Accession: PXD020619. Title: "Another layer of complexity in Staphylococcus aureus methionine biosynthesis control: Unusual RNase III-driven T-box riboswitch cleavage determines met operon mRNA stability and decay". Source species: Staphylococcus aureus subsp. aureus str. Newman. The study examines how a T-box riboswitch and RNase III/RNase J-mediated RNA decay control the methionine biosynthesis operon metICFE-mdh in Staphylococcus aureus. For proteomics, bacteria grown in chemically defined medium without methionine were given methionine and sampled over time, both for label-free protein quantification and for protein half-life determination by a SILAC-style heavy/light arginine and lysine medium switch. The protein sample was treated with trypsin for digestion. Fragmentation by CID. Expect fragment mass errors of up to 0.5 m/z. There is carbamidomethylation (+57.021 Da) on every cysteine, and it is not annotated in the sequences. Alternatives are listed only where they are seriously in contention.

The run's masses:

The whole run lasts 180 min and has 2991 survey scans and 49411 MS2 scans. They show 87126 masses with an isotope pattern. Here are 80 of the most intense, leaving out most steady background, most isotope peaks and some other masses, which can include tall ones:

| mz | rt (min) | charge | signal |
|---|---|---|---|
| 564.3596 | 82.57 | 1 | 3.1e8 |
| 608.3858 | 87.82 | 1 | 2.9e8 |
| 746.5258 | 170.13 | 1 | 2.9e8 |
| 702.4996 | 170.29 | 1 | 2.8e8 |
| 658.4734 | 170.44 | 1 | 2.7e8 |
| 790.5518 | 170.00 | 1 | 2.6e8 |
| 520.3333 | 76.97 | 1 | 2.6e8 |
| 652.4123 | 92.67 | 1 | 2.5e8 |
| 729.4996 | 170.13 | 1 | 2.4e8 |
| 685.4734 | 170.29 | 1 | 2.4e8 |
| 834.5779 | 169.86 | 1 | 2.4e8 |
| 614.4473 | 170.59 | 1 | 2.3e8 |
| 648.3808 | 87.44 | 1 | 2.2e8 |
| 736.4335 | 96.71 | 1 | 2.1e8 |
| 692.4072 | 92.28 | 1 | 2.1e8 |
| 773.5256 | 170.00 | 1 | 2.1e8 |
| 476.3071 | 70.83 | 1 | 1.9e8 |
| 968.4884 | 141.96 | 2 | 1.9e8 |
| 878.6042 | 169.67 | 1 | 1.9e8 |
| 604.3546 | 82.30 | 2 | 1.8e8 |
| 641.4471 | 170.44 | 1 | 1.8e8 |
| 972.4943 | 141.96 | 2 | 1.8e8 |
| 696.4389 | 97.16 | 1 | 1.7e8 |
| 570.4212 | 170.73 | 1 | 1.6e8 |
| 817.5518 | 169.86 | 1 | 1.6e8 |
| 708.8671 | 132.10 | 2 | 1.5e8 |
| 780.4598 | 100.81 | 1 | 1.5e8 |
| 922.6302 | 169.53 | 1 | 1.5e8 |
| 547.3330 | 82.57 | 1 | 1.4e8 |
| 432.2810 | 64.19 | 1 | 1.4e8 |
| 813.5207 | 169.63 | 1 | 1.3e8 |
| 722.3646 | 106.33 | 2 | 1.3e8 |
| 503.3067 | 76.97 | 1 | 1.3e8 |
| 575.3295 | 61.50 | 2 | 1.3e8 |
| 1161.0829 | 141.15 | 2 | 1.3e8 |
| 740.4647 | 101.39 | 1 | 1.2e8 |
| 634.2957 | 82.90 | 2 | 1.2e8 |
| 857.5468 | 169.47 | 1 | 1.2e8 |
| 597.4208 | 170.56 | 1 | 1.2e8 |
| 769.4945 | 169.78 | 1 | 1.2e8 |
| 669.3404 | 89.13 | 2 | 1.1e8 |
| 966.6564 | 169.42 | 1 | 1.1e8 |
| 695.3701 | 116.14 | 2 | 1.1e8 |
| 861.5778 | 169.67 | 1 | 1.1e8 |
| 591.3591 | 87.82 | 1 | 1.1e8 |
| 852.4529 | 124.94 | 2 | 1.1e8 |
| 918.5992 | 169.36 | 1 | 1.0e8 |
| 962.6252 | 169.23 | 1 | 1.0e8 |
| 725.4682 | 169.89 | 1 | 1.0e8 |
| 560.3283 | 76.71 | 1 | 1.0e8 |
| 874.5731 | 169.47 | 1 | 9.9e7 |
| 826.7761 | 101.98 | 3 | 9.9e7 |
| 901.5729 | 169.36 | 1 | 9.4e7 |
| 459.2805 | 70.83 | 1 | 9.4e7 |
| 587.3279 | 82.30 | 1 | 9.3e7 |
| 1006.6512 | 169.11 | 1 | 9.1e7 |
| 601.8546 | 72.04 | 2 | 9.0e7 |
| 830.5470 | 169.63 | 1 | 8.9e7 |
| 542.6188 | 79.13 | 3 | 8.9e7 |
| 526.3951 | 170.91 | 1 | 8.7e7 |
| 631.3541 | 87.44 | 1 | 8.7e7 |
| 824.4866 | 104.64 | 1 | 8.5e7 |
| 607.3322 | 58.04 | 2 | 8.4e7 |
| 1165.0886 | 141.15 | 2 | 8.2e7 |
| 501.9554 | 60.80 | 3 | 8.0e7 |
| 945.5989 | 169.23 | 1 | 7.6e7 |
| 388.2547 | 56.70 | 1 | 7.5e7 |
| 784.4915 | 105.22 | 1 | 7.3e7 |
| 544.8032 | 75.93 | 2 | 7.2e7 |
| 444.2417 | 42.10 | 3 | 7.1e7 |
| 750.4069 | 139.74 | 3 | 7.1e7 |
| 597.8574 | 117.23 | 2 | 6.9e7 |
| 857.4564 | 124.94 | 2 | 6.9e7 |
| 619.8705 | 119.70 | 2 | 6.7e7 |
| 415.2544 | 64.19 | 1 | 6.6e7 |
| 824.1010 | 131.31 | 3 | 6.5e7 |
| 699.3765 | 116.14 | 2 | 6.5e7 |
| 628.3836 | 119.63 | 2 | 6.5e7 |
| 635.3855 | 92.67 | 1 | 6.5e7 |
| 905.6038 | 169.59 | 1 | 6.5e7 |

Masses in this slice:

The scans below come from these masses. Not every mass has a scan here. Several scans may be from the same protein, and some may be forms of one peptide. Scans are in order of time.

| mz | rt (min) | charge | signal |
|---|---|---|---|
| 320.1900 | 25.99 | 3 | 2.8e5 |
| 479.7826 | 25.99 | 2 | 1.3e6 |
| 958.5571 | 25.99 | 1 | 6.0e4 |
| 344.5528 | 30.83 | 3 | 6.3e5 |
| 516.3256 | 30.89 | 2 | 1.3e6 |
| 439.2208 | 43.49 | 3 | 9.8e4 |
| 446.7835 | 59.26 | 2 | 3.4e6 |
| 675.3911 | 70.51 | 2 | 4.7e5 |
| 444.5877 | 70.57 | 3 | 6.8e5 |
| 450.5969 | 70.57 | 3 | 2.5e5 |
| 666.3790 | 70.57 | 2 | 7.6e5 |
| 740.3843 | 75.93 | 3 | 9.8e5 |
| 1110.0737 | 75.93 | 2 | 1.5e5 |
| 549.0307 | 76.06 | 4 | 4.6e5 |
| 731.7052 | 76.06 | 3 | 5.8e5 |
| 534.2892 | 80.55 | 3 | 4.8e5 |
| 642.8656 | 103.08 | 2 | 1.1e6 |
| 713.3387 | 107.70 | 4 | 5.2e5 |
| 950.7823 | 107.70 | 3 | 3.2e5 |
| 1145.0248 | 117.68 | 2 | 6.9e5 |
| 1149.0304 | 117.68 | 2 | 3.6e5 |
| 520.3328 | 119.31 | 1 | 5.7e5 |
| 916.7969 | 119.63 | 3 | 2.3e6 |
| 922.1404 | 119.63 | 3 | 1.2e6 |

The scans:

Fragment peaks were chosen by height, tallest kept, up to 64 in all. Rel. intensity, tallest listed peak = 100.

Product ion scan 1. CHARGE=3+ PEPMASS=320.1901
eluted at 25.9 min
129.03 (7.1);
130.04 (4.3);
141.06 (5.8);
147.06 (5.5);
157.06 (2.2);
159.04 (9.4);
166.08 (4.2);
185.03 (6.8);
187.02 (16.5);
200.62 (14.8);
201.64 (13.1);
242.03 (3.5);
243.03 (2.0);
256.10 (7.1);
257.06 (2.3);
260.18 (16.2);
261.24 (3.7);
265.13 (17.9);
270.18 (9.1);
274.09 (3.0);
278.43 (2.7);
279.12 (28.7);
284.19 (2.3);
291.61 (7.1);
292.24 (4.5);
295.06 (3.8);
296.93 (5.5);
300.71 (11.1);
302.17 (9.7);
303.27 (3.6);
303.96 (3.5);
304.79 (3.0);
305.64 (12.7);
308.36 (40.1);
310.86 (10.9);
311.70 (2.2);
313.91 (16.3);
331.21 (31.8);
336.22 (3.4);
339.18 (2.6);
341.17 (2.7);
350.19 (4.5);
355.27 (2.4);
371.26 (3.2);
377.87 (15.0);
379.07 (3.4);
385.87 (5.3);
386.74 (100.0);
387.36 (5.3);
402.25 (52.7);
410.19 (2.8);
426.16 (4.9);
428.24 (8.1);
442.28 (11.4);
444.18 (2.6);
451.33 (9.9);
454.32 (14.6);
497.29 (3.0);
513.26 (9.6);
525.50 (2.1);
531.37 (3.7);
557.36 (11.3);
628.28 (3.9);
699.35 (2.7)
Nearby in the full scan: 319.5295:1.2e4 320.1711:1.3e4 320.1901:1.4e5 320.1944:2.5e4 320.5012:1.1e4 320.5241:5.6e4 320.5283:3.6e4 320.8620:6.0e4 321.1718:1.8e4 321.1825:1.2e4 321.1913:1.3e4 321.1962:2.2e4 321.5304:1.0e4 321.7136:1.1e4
Identified fragments:
147.06	y1
260.18	y2
331.21	y3
402.25	y4
531.37	y5
386.74	y7++
451.33	y8++
187.02	b2
428.24	b4
557.36	b5
279.12	b5++
628.28	b6
699.35	b7
350.19	b7++
513.26	y5-H2O
377.87	y7-H2O++
442.28	y8-H2O++
410.19	b4-H2O
270.18	b5-H2O++
305.64	b6-H2O++
159.04	a2
Best match: GEKLEAAIK [0.99]

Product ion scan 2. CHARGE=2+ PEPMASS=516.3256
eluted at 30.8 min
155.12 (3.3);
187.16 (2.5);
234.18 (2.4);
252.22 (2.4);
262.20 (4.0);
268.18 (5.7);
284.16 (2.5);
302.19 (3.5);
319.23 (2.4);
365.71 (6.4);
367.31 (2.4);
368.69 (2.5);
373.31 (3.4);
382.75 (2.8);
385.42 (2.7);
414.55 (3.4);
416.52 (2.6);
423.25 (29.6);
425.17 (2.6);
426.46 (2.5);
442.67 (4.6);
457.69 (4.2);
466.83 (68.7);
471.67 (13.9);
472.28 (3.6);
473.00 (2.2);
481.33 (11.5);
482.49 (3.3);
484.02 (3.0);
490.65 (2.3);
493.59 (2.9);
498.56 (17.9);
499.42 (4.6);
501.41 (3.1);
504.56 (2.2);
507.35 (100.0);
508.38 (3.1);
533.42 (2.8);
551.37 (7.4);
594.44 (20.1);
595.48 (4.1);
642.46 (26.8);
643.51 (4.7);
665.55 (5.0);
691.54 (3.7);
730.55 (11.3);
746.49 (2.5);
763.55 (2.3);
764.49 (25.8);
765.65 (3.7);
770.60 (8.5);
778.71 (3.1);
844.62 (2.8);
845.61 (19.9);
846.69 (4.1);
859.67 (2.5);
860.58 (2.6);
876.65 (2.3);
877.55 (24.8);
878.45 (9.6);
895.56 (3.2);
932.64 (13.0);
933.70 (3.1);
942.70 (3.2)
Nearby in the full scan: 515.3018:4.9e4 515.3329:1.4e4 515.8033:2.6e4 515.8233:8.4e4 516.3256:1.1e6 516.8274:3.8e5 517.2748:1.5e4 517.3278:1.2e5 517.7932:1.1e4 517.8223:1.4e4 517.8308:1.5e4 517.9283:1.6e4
Identified fragments:
155.12	y1
268.18	y2
367.31	y3
481.33	y4
594.44	y5
730.55	y6
845.61	y7
423.25	y7++
932.64	y8
466.83	y8++
187.16	b2
302.19	b3
551.37	b5
665.55	b6
764.49	b7
877.55	b8
284.16	b3-H2O
533.42	b5-H2O
746.49	b7-H2O
860.58	b8-NH3
507.35	precursor-H2O++
482.49	y4 iso1
595.48	y5 iso1
765.65	b7 iso1
846.69	y7 iso1
878.45	b8 iso1
933.70	y8 iso1
Best match: VSDK(+8.01)INVIK(+8.01) [0.99]

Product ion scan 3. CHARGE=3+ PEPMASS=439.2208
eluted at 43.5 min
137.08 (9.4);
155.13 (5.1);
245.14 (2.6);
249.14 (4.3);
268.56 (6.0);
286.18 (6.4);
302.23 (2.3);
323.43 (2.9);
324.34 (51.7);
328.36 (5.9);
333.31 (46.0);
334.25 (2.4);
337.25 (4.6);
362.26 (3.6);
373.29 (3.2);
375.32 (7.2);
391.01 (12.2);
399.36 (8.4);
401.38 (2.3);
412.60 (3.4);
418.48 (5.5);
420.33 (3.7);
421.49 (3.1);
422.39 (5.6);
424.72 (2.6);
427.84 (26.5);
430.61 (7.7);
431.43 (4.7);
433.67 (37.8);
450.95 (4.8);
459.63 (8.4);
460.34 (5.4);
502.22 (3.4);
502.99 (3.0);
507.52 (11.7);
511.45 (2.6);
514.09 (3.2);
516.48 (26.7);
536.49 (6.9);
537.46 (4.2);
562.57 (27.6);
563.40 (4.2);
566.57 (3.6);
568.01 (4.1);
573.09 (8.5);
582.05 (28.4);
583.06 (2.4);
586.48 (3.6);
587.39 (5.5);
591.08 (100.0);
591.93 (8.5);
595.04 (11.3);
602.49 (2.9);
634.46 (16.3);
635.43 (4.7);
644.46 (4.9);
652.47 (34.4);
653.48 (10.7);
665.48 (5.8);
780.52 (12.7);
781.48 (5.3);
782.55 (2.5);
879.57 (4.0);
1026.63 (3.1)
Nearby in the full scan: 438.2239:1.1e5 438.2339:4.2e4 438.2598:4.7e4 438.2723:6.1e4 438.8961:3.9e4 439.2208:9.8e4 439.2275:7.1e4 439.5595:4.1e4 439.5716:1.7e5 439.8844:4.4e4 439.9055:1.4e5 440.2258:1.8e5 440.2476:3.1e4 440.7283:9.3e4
Identified fragments:
399.36	y3
665.48	y5
333.31	y5++
459.63	b8++
324.34	y5-H2O++
391.01	y6++ or b7++
780.52	y6 or b7
433.67	precursor-H2O+++
Best match: LPVEPDEHR(+10.01)VD [0.75]

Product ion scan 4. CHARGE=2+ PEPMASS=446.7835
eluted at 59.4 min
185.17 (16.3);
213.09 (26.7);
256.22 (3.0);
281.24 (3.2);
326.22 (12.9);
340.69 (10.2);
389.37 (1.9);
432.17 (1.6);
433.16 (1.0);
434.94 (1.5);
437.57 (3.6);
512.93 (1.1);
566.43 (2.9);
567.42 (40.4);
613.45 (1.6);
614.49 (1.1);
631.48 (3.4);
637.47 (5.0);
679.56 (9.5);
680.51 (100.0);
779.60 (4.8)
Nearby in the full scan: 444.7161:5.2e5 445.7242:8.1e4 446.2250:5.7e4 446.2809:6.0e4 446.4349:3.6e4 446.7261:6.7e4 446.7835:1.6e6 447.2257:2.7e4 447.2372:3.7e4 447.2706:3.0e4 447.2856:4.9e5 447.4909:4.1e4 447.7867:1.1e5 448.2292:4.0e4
Identified fragments:
256.22	y2
567.42	y5
680.51	y6
340.69	y6++
779.60	y7
213.09	b2
326.22	b3
637.47	b6
185.17	a2
Best match: IVLPVDTK(+8.01) [0.99]

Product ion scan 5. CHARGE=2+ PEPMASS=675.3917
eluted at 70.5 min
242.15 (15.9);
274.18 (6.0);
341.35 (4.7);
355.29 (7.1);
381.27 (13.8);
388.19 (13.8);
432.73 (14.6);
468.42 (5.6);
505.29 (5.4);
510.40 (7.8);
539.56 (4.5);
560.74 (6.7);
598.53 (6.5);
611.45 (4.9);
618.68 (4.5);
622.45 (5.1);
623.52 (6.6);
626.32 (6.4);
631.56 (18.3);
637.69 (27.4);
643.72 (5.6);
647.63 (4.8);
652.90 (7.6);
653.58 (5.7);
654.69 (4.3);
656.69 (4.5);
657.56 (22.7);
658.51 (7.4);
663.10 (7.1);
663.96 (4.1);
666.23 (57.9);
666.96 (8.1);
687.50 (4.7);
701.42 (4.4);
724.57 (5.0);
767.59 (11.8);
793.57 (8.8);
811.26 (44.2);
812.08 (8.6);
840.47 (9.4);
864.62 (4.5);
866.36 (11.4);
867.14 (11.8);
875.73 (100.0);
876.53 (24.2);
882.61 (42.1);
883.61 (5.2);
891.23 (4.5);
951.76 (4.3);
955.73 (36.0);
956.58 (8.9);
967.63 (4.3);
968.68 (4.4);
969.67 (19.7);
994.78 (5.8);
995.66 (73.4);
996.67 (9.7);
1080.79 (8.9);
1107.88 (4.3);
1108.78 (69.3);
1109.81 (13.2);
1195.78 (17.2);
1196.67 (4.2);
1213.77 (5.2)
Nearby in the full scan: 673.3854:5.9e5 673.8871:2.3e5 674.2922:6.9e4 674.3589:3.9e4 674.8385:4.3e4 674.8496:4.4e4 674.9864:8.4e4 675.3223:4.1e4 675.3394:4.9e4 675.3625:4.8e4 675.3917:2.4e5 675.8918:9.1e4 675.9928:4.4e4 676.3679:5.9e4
Identified fragments:
242.15	y2
355.29	y3
468.42	y4
539.56	y5
840.47	y8
969.67	y9
381.27	b3
510.40	b4
623.52	b5
724.57	b6
811.26	b7
882.61	b8
995.66	b9
1108.78	b10
1195.78	b11
951.76	y9-H2O
793.57	b7-H2O
864.62	b8-H2O
967.63	a9
1080.79	a10
666.23	precursor-H2O++
812.08	b7 iso1
883.61	b8 iso1
996.67	b9 iso1
1109.81	b10 iso1
1196.67	b11 iso1
Best match: R(+10.01)VDELTSALISK(+8.01) [0.99]

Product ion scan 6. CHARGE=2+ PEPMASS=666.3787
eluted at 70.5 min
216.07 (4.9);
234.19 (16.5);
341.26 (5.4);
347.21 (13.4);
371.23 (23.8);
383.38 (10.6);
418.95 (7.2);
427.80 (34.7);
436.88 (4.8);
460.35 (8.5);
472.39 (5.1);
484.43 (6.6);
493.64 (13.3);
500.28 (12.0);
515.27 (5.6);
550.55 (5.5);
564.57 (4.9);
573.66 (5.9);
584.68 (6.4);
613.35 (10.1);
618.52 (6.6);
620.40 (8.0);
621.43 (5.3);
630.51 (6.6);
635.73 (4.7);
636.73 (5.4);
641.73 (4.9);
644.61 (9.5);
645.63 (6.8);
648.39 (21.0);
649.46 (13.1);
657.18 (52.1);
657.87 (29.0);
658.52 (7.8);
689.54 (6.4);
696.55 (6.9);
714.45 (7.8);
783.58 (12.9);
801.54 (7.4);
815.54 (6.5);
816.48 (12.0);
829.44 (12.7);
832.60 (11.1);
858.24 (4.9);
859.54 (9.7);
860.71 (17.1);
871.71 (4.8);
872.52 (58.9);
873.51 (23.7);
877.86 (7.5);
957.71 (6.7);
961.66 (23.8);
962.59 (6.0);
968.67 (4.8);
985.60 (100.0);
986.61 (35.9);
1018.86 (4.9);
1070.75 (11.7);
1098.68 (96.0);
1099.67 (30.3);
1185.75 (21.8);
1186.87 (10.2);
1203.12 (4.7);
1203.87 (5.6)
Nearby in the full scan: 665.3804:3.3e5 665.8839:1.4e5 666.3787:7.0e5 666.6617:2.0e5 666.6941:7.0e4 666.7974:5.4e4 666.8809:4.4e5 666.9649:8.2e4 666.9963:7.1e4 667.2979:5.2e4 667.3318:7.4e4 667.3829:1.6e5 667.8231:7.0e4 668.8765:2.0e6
Identified fragments:
234.19	y2
347.21	y3
460.35	y4
618.52	y6
832.60	y8
961.66	y9
371.23	b3
500.28	b4
613.35	b5
714.45	b6
801.54	b7
872.52	b8
985.60	b9
1098.68	b10
1185.75	b11
815.54	y8-NH3
696.55	b6-H2O
427.80	b8-H2O++
968.67	b9-NH3
657.18	precursor-H2O++
873.51	b8 iso1
962.59	y9 iso1
986.61	b9 iso1
1099.67	b10 iso1
1186.87	b11 iso1
Best match: RVDELTSALISK [0.99]

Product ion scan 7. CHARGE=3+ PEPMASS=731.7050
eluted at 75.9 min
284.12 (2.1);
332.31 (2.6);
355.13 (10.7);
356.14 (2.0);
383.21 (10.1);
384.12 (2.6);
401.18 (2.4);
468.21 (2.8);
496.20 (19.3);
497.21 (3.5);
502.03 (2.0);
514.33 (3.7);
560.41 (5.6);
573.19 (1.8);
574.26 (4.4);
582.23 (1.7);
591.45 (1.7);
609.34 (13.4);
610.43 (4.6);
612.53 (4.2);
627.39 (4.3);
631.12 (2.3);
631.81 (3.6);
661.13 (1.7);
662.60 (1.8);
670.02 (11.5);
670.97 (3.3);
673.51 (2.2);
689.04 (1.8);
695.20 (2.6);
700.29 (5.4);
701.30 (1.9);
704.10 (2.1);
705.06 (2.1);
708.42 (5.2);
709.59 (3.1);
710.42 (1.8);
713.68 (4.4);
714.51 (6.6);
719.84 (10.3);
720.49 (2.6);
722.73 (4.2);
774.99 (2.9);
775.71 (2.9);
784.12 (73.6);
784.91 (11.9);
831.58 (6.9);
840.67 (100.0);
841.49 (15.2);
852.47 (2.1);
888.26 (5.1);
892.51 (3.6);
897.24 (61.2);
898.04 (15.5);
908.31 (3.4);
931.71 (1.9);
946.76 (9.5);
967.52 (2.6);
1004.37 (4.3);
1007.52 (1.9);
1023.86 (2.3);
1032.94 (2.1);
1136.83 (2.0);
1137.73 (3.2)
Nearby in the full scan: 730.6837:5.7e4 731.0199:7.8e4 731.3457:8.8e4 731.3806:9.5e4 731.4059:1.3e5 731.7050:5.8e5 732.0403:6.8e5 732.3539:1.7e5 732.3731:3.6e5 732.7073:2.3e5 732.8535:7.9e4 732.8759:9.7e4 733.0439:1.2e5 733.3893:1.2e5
Identified fragments:
332.31	y3
560.41	y5
967.52	y8
784.12	y13++
840.67	y14++
897.24	y15++
946.76	y16++
401.18	b4
514.33	b5
627.39	b6
284.12	b3-H2O
383.21	b4-H2O
496.20	b5-H2O
609.34	b6-H2O
708.42	b7-H2O
670.02	y11++ or y17+++
384.12	b4-H2O iso1
497.21	b5-H2O iso1
610.43	b6-H2O iso1
709.59	b7-H2O iso1
Best match: EGDVLLVENTRYEDLDGKK [0.99]

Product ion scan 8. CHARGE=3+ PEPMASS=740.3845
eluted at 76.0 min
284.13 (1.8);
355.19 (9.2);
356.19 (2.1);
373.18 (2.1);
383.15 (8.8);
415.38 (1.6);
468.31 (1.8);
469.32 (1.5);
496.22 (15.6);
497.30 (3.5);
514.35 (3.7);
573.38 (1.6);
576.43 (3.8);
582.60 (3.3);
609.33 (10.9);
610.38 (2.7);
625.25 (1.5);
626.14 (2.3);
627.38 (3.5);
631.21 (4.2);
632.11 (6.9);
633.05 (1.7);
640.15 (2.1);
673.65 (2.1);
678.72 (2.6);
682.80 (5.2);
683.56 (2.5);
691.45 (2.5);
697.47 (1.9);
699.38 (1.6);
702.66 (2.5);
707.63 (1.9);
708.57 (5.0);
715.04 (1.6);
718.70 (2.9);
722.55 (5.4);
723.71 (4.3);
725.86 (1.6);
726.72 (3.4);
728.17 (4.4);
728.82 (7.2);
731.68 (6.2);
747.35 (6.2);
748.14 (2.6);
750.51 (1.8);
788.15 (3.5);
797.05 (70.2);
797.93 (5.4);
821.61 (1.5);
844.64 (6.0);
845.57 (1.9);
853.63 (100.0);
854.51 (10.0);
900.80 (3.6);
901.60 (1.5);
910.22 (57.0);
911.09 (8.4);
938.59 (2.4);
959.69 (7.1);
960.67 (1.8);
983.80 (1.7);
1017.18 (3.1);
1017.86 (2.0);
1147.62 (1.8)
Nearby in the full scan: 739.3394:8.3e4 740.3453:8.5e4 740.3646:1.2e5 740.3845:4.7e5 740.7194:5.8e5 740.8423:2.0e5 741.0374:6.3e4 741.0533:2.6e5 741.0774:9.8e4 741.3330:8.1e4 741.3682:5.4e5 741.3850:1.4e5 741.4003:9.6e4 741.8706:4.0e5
Compared with scan 7, the neutral mass is about 26.04 Da heavier. Shared peaks include scan 7's b5 and b6. Moved by the same mass, divided by the ion's charge: scan 7's y13++ to 797.05, y14++ to 853.63, y15++ to 910.22, y16++ to 959.69.
Identified fragments:
576.43	y5
682.80	y11++
747.35	y12++
797.05	y13++
853.63	y14++
910.22	y15++
959.69	y16++
1017.18	y17++
514.35	b5
627.38	b6
383.15	b4-H2O
496.22	b5-H2O
609.33	b6-H2O
497.30	b5-H2O iso1
610.38	b6-H2O iso1
Best match: EGDVLLVENTR(+10.01)YEDLDGK(+8.01)K(+8.01) [0.99]

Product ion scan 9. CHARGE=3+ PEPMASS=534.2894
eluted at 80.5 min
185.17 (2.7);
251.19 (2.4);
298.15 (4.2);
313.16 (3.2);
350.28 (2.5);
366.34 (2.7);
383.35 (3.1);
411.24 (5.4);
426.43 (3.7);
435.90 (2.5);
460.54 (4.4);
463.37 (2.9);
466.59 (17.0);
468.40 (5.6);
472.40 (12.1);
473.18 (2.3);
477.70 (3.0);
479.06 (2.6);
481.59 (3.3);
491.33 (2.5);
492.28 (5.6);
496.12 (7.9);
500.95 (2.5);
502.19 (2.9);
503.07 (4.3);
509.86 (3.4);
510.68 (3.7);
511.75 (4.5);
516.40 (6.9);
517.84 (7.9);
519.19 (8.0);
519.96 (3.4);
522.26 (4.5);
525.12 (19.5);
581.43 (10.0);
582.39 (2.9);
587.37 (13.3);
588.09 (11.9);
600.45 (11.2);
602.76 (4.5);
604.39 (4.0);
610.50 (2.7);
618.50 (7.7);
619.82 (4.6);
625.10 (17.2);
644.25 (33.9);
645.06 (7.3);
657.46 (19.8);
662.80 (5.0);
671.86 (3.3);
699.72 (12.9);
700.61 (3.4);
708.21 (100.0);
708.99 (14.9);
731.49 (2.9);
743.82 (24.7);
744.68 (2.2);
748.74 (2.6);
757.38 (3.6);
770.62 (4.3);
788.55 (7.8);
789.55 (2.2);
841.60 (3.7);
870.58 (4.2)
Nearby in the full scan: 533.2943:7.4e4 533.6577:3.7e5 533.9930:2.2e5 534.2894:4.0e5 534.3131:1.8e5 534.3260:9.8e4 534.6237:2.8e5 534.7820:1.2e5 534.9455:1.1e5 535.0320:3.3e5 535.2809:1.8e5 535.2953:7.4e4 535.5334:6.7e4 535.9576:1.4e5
Identified fragments:
519.19	y4
731.49	y6
472.40	y8++
743.82	y13++
757.38	b7
870.58	b8
600.45	y5-H2O
525.12	b5-H2O
Best match: DLKEGDVLLVENTR [0.90]

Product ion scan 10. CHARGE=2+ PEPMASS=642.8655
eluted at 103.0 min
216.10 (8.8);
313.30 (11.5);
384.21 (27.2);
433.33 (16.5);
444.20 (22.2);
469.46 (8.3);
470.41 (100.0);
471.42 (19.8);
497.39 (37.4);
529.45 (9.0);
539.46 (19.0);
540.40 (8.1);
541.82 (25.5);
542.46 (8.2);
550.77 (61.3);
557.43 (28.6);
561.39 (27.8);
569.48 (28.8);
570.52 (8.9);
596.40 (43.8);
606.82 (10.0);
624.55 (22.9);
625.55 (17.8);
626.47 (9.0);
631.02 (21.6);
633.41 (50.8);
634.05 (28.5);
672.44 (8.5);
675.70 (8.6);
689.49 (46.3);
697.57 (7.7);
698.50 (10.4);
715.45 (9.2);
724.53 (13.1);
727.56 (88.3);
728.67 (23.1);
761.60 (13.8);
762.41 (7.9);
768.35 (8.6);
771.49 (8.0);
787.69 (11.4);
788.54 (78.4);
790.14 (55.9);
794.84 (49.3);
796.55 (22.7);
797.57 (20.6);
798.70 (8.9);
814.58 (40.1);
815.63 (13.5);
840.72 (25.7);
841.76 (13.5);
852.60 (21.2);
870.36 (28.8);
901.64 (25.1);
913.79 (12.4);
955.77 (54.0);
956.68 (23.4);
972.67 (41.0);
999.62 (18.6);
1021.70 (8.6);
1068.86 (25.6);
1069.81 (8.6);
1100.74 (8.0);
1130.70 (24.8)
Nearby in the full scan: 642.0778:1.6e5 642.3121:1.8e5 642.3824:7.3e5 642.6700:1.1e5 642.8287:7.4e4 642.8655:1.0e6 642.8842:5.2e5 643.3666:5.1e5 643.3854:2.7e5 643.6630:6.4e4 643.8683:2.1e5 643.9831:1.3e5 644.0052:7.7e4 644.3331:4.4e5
Identified fragments:
433.33	y3
561.39	y4
689.49	y5
788.54	y6
901.64	y7
972.67	y8
1100.74	y9
550.77	y9++
313.30	b3
384.21	b4
497.39	b5
596.40	b6
724.53	b7
852.60	b8
999.62	b9
1130.70	b10
672.44	y5-NH3
771.49	y6-NH3
633.41	precursor-H2O++
Best match: AIQALVQQFMK(+8.01) [0.99]

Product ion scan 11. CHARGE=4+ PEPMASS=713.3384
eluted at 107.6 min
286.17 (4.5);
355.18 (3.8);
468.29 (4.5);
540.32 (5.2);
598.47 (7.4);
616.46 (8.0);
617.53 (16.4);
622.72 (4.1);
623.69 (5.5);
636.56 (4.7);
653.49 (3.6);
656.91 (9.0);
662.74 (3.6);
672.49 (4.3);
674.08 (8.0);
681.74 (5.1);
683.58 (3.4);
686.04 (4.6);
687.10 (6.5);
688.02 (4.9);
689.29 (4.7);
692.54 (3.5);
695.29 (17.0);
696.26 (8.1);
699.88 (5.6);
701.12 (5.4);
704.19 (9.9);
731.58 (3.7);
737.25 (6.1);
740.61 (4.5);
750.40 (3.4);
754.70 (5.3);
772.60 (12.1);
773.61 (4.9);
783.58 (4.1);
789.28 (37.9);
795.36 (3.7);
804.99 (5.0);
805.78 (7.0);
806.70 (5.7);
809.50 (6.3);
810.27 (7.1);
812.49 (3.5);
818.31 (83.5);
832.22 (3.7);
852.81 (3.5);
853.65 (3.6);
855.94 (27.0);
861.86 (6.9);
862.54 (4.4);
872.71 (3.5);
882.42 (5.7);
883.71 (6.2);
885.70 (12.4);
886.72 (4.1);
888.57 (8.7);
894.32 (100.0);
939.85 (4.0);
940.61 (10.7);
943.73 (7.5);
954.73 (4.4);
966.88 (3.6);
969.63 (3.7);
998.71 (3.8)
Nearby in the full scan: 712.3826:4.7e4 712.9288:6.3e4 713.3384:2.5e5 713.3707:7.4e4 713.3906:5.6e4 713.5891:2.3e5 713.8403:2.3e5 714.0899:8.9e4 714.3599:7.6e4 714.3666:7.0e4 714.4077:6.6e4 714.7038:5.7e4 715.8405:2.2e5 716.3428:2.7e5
Identified fragments:
617.53	y10++
674.08	y11++
804.99	y13++
789.28	y20+++
818.31	y21+++
855.94	y22+++
894.32	y23+++
286.17	b3
695.29	b13++
468.29	b5-H2O
Best match: GLDISGVSHVYNFDIPQDTESYTHR [0.99]

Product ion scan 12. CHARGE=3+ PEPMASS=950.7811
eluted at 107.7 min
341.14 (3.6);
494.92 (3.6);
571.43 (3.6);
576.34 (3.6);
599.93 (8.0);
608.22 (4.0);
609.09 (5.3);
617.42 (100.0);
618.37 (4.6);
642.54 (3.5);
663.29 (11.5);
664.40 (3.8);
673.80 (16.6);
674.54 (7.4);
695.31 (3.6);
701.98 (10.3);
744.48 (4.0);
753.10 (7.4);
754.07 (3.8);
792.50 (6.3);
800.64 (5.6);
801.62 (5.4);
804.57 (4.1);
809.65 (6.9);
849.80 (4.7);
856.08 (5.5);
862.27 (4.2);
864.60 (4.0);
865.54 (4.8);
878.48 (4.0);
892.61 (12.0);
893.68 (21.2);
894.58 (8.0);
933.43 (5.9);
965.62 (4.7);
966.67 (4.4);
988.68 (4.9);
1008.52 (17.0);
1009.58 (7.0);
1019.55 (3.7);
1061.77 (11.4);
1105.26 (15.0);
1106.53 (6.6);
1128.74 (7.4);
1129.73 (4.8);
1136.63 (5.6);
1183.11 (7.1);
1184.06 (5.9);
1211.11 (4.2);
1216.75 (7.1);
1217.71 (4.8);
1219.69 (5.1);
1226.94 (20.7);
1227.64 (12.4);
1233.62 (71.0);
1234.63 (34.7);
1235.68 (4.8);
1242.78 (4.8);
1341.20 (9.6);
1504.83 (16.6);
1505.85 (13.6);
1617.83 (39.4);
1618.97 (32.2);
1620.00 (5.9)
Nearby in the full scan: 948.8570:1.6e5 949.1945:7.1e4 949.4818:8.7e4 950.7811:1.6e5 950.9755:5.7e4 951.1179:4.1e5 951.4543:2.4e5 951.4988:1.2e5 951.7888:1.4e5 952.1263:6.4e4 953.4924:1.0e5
Identified fragments:
576.34	y4
663.29	y5
792.50	y6
893.68	y7
1008.52	y8
1136.63	y9
1233.62	y10
617.42	y10++
673.80	y11++
862.27	y14++
1061.77	y17++
1105.26	y18++
1183.11	y20++
1226.94	y21++
642.54	b7
965.62	b10
1128.74	b11
1242.78	b12
1504.83	b14
753.10	b14++
1617.83	b15
809.65	b15++
1219.69	b22++
664.40	y5 iso1
894.58	y7 iso1
1009.58	y8 iso1
1129.73	b11 iso1
1234.63	y10 iso1
1505.85	b14 iso1
1618.97	b15 iso1
Best match: GLDISGVSHVYNFDIPQDTESYTHR [0.99]

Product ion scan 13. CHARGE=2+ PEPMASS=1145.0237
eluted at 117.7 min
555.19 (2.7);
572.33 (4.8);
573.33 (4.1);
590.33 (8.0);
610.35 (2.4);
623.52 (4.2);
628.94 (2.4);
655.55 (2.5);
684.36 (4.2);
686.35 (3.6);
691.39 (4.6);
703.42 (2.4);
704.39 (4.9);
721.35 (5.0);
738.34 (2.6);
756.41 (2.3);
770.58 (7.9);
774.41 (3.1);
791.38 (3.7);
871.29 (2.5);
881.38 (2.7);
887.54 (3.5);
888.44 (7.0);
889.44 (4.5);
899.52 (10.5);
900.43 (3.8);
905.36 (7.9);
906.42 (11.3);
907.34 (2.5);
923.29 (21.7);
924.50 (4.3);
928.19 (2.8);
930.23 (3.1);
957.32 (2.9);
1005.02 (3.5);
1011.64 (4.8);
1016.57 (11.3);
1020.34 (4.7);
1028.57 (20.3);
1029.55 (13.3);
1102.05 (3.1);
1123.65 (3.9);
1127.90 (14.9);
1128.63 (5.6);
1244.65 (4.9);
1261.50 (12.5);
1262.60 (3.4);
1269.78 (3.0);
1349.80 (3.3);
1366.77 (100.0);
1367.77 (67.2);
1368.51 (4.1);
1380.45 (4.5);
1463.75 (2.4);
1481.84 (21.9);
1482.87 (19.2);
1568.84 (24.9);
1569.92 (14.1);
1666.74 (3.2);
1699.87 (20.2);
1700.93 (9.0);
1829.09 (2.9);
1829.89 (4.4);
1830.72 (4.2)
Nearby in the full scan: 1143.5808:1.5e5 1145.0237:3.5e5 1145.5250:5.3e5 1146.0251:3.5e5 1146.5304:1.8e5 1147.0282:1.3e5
Identified fragments:
623.52	y5
770.58	y6
899.52	y7
1028.57	y8
1269.78	y10
1366.77	y11
1481.84	y12
1568.84	y13
1699.87	y14
590.33	b5
721.35	b6
923.29	b8
1020.34	b9
1261.50	b11
1666.74	b14
1829.89	b15
1011.64	y8-NH3
1123.65	y9-H2O
1349.80	y11-NH3
1463.75	y12-H2O
572.33	b5-H2O
703.42	b6-H2O
704.39	b6-NH3
791.38	b7-NH3
905.36	b8-H2O
906.42	b8-NH3
1244.65	b11-NH3
900.43	y7 iso1
907.34	b8-NH3 iso1
1029.55	y8 iso1
1262.60	b11 iso1
1367.77	y11 iso1
1482.87	y12 iso1
1569.92	y13 iso1
1700.93	y14 iso1
1830.72	b15 iso1
Best match: TMNNEMSDPQIEEFYTIVK [0.99]

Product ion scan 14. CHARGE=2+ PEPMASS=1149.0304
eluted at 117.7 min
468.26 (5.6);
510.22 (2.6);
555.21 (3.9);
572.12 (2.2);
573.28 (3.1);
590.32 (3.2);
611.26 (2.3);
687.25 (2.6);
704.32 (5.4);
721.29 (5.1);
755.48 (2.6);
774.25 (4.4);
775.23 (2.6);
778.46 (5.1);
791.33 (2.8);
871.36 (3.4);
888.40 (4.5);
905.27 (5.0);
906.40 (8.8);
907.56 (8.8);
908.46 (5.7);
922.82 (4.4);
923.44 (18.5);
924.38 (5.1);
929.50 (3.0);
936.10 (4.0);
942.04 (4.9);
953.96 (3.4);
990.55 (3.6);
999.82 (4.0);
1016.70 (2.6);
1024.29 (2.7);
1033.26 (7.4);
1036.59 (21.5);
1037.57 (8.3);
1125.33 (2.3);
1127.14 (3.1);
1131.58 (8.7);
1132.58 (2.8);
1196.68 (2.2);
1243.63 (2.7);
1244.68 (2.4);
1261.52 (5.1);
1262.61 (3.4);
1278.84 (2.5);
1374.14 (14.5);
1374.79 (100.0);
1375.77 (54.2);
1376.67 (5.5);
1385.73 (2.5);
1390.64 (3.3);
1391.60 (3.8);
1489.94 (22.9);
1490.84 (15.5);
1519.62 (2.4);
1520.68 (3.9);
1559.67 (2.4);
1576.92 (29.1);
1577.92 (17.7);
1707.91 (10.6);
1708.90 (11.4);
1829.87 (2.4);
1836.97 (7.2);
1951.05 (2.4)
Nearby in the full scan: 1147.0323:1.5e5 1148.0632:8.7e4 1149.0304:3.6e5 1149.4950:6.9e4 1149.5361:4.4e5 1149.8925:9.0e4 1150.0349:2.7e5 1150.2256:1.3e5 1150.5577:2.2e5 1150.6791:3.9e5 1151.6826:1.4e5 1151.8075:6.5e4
Against scan 13, the neutral mass is about 8.01 Da heavier. The peaks in common include that scan's b5, b6, b8, b11 and b15. Shifted by that mass: scan 13's y6 to 778.46, y7 to 907.56, y8 to 1036.59, y11 to 1374.79, y12 to 1489.94.
Identified fragments:
468.26	y4
778.46	y6
907.56	y7
1036.59	y8
1374.79	y11
1489.94	y12
1576.92	y13
1707.91	y14
1836.97	y15
1951.05	y16
1033.26	y17++
590.32	b5
721.29	b6
923.44	b8
1261.52	b11
1390.64	b12
1519.62	b13
1829.87	b15
572.12	b5-H2O
573.28	b5-NH3
704.32	b6-NH3
791.33	b7-NH3
905.27	b8-H2O
906.40	b8-NH3
1243.63	b11-H2O
1131.58	y9-H2O or b10-NH3
908.46	y7 iso1
924.38	b8 iso1
1037.57	y8 iso1
1262.61	b11 iso1
1375.77	y11 iso1
1490.84	y12 iso1
1577.92	y13 iso1
1708.90	y14 iso1
Best match: TMNNEMSDPQIEEFYTIVK(+8.01) [0.99]

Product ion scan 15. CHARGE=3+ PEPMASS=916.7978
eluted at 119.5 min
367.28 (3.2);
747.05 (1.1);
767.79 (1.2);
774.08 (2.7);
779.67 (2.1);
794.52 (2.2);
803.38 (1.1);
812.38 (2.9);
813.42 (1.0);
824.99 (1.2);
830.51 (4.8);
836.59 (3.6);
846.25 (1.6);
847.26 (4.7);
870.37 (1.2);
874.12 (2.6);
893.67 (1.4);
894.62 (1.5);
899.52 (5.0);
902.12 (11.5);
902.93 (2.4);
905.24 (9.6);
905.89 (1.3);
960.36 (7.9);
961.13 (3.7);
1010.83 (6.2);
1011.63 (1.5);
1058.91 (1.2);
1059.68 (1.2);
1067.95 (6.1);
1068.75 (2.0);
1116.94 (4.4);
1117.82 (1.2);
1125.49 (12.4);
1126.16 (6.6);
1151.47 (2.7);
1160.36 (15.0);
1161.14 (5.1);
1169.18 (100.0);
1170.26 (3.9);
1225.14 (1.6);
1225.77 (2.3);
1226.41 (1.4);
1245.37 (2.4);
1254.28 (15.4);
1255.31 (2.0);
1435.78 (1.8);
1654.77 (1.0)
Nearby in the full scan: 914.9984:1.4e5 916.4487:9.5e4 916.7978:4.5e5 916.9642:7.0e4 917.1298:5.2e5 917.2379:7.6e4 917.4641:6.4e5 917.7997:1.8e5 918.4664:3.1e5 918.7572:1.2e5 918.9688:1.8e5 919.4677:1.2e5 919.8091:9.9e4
Identified fragments:
1010.83	y18++
1067.95	y19++
1125.49	y20++
779.67	y21+++
874.12	y24+++
830.51	b8
905.24	b17++
1160.36	y21-NH3++
Best match: ELGISDNTVQSLESMGFKEPTPIQK [0.90]

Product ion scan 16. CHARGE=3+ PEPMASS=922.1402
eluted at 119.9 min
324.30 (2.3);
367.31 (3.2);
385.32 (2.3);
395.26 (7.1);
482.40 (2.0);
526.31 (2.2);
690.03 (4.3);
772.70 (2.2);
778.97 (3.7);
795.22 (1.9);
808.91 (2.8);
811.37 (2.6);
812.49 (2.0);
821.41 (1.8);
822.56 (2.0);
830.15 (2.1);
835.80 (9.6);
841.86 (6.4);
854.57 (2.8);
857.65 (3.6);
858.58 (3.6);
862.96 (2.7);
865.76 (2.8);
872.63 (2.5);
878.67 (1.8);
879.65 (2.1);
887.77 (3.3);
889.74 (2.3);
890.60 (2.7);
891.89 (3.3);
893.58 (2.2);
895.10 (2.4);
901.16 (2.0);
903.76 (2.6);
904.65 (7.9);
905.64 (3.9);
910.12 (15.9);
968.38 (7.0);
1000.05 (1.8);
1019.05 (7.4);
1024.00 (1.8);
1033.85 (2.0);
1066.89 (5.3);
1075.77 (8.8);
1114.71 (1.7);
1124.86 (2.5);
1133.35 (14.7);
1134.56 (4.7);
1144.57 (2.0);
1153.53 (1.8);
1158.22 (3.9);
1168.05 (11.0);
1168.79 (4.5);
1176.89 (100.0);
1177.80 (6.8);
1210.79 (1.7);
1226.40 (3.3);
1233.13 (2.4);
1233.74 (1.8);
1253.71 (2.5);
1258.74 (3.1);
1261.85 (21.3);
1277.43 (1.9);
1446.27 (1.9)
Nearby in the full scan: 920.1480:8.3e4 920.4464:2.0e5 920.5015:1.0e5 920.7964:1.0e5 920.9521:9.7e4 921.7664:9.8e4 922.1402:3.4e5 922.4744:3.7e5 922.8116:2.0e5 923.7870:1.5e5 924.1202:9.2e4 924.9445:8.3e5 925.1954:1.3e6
Identified fragments:
690.03	y12++
854.57	y15++
1075.77	y19++
1133.35	y20++
1176.89	y21++
1261.85	y23++
1144.57	b11
395.26	b4-H2O
835.80	y23-H2O+++ or y23-NH3+++
1168.05	y21-NH3++ or y21-H2O++
Best match: ELGISDNTVQSLESMGFK(+8.01)EPTPIQK(+8.01) [0.90]

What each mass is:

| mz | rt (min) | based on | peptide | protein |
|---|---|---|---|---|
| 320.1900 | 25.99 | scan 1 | GEKLEAAIK | pgk |
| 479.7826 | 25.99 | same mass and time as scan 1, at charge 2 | GEKLEAAIK | pgk |
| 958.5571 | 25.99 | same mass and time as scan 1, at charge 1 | GEKLEAAIK | pgk |
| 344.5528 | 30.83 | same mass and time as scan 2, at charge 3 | VSDK(+8.01)INVIK(+8.01) | pgk |
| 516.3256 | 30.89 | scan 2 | VSDK(+8.01)INVIK(+8.01) | pgk |
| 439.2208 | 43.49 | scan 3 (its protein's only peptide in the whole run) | LPVEPDEHR(+10.01)VD (uncertain) | Uncharacterized protein (A0AA40MKY6), if the peptide is right (rests on one peptide) |
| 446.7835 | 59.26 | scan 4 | IVLPVDTK(+8.01) | pgk |
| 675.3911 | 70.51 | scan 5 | R(+10.01)VDELTSALISK(+8.01) | cshA |
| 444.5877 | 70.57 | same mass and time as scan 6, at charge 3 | RVDELTSALISK | cshA |
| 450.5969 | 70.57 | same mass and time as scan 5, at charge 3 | R(+10.01)VDELTSALISK(+8.01) | cshA |
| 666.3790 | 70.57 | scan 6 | RVDELTSALISK | cshA |
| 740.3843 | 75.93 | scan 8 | EGDVLLVENTR(+10.01)YEDLDGK(+8.01)K(+8.01) | pgk |
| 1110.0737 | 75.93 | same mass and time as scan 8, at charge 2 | EGDVLLVENTR(+10.01)YEDLDGK(+8.01)K(+8.01) | pgk |
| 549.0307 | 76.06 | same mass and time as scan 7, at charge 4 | EGDVLLVENTRYEDLDGKK | pgk |
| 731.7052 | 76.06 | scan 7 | EGDVLLVENTRYEDLDGKK | pgk |
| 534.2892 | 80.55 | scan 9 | DLKEGDVLLVENTR | pgk |
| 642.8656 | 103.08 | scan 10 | AIQALVQQFMK(+8.01) | cshA |
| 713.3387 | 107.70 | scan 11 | GLDISGVSHVYNFDIPQDTESYTHR | cshA |
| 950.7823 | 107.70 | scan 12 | GLDISGVSHVYNFDIPQDTESYTHR | cshA |
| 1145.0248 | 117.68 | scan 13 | TMNNEMSDPQIEEFYTIVK | cshA |
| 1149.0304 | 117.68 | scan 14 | TMNNEMSDPQIEEFYTIVK(+8.01) | cshA |
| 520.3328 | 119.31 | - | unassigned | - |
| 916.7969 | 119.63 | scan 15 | ELGISDNTVQSLESMGFKEPTPIQK | cshA |
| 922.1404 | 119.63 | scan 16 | ELGISDNTVQSLESMGFK(+8.01)EPTPIQK(+8.01) | cshA |

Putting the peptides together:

- Scans 1, 2, 4, 7, 8 and 9: 5 peptides of Phosphoglycerate kinase (pgk, A6QF82). These scans cover residues 97-127, 203-211 and 262-269 of its 396 residues.
- Scans 5, 6, 10, 11, 12, 13, 14, 15 and 16: 5 peptides of DEAD-box ATP-dependent RNA helicase CshA (cshA, Q99SH6). These scans cover residues 6-30, 188-198, 205-223, 252-263 and 303-327 of its 506 residues.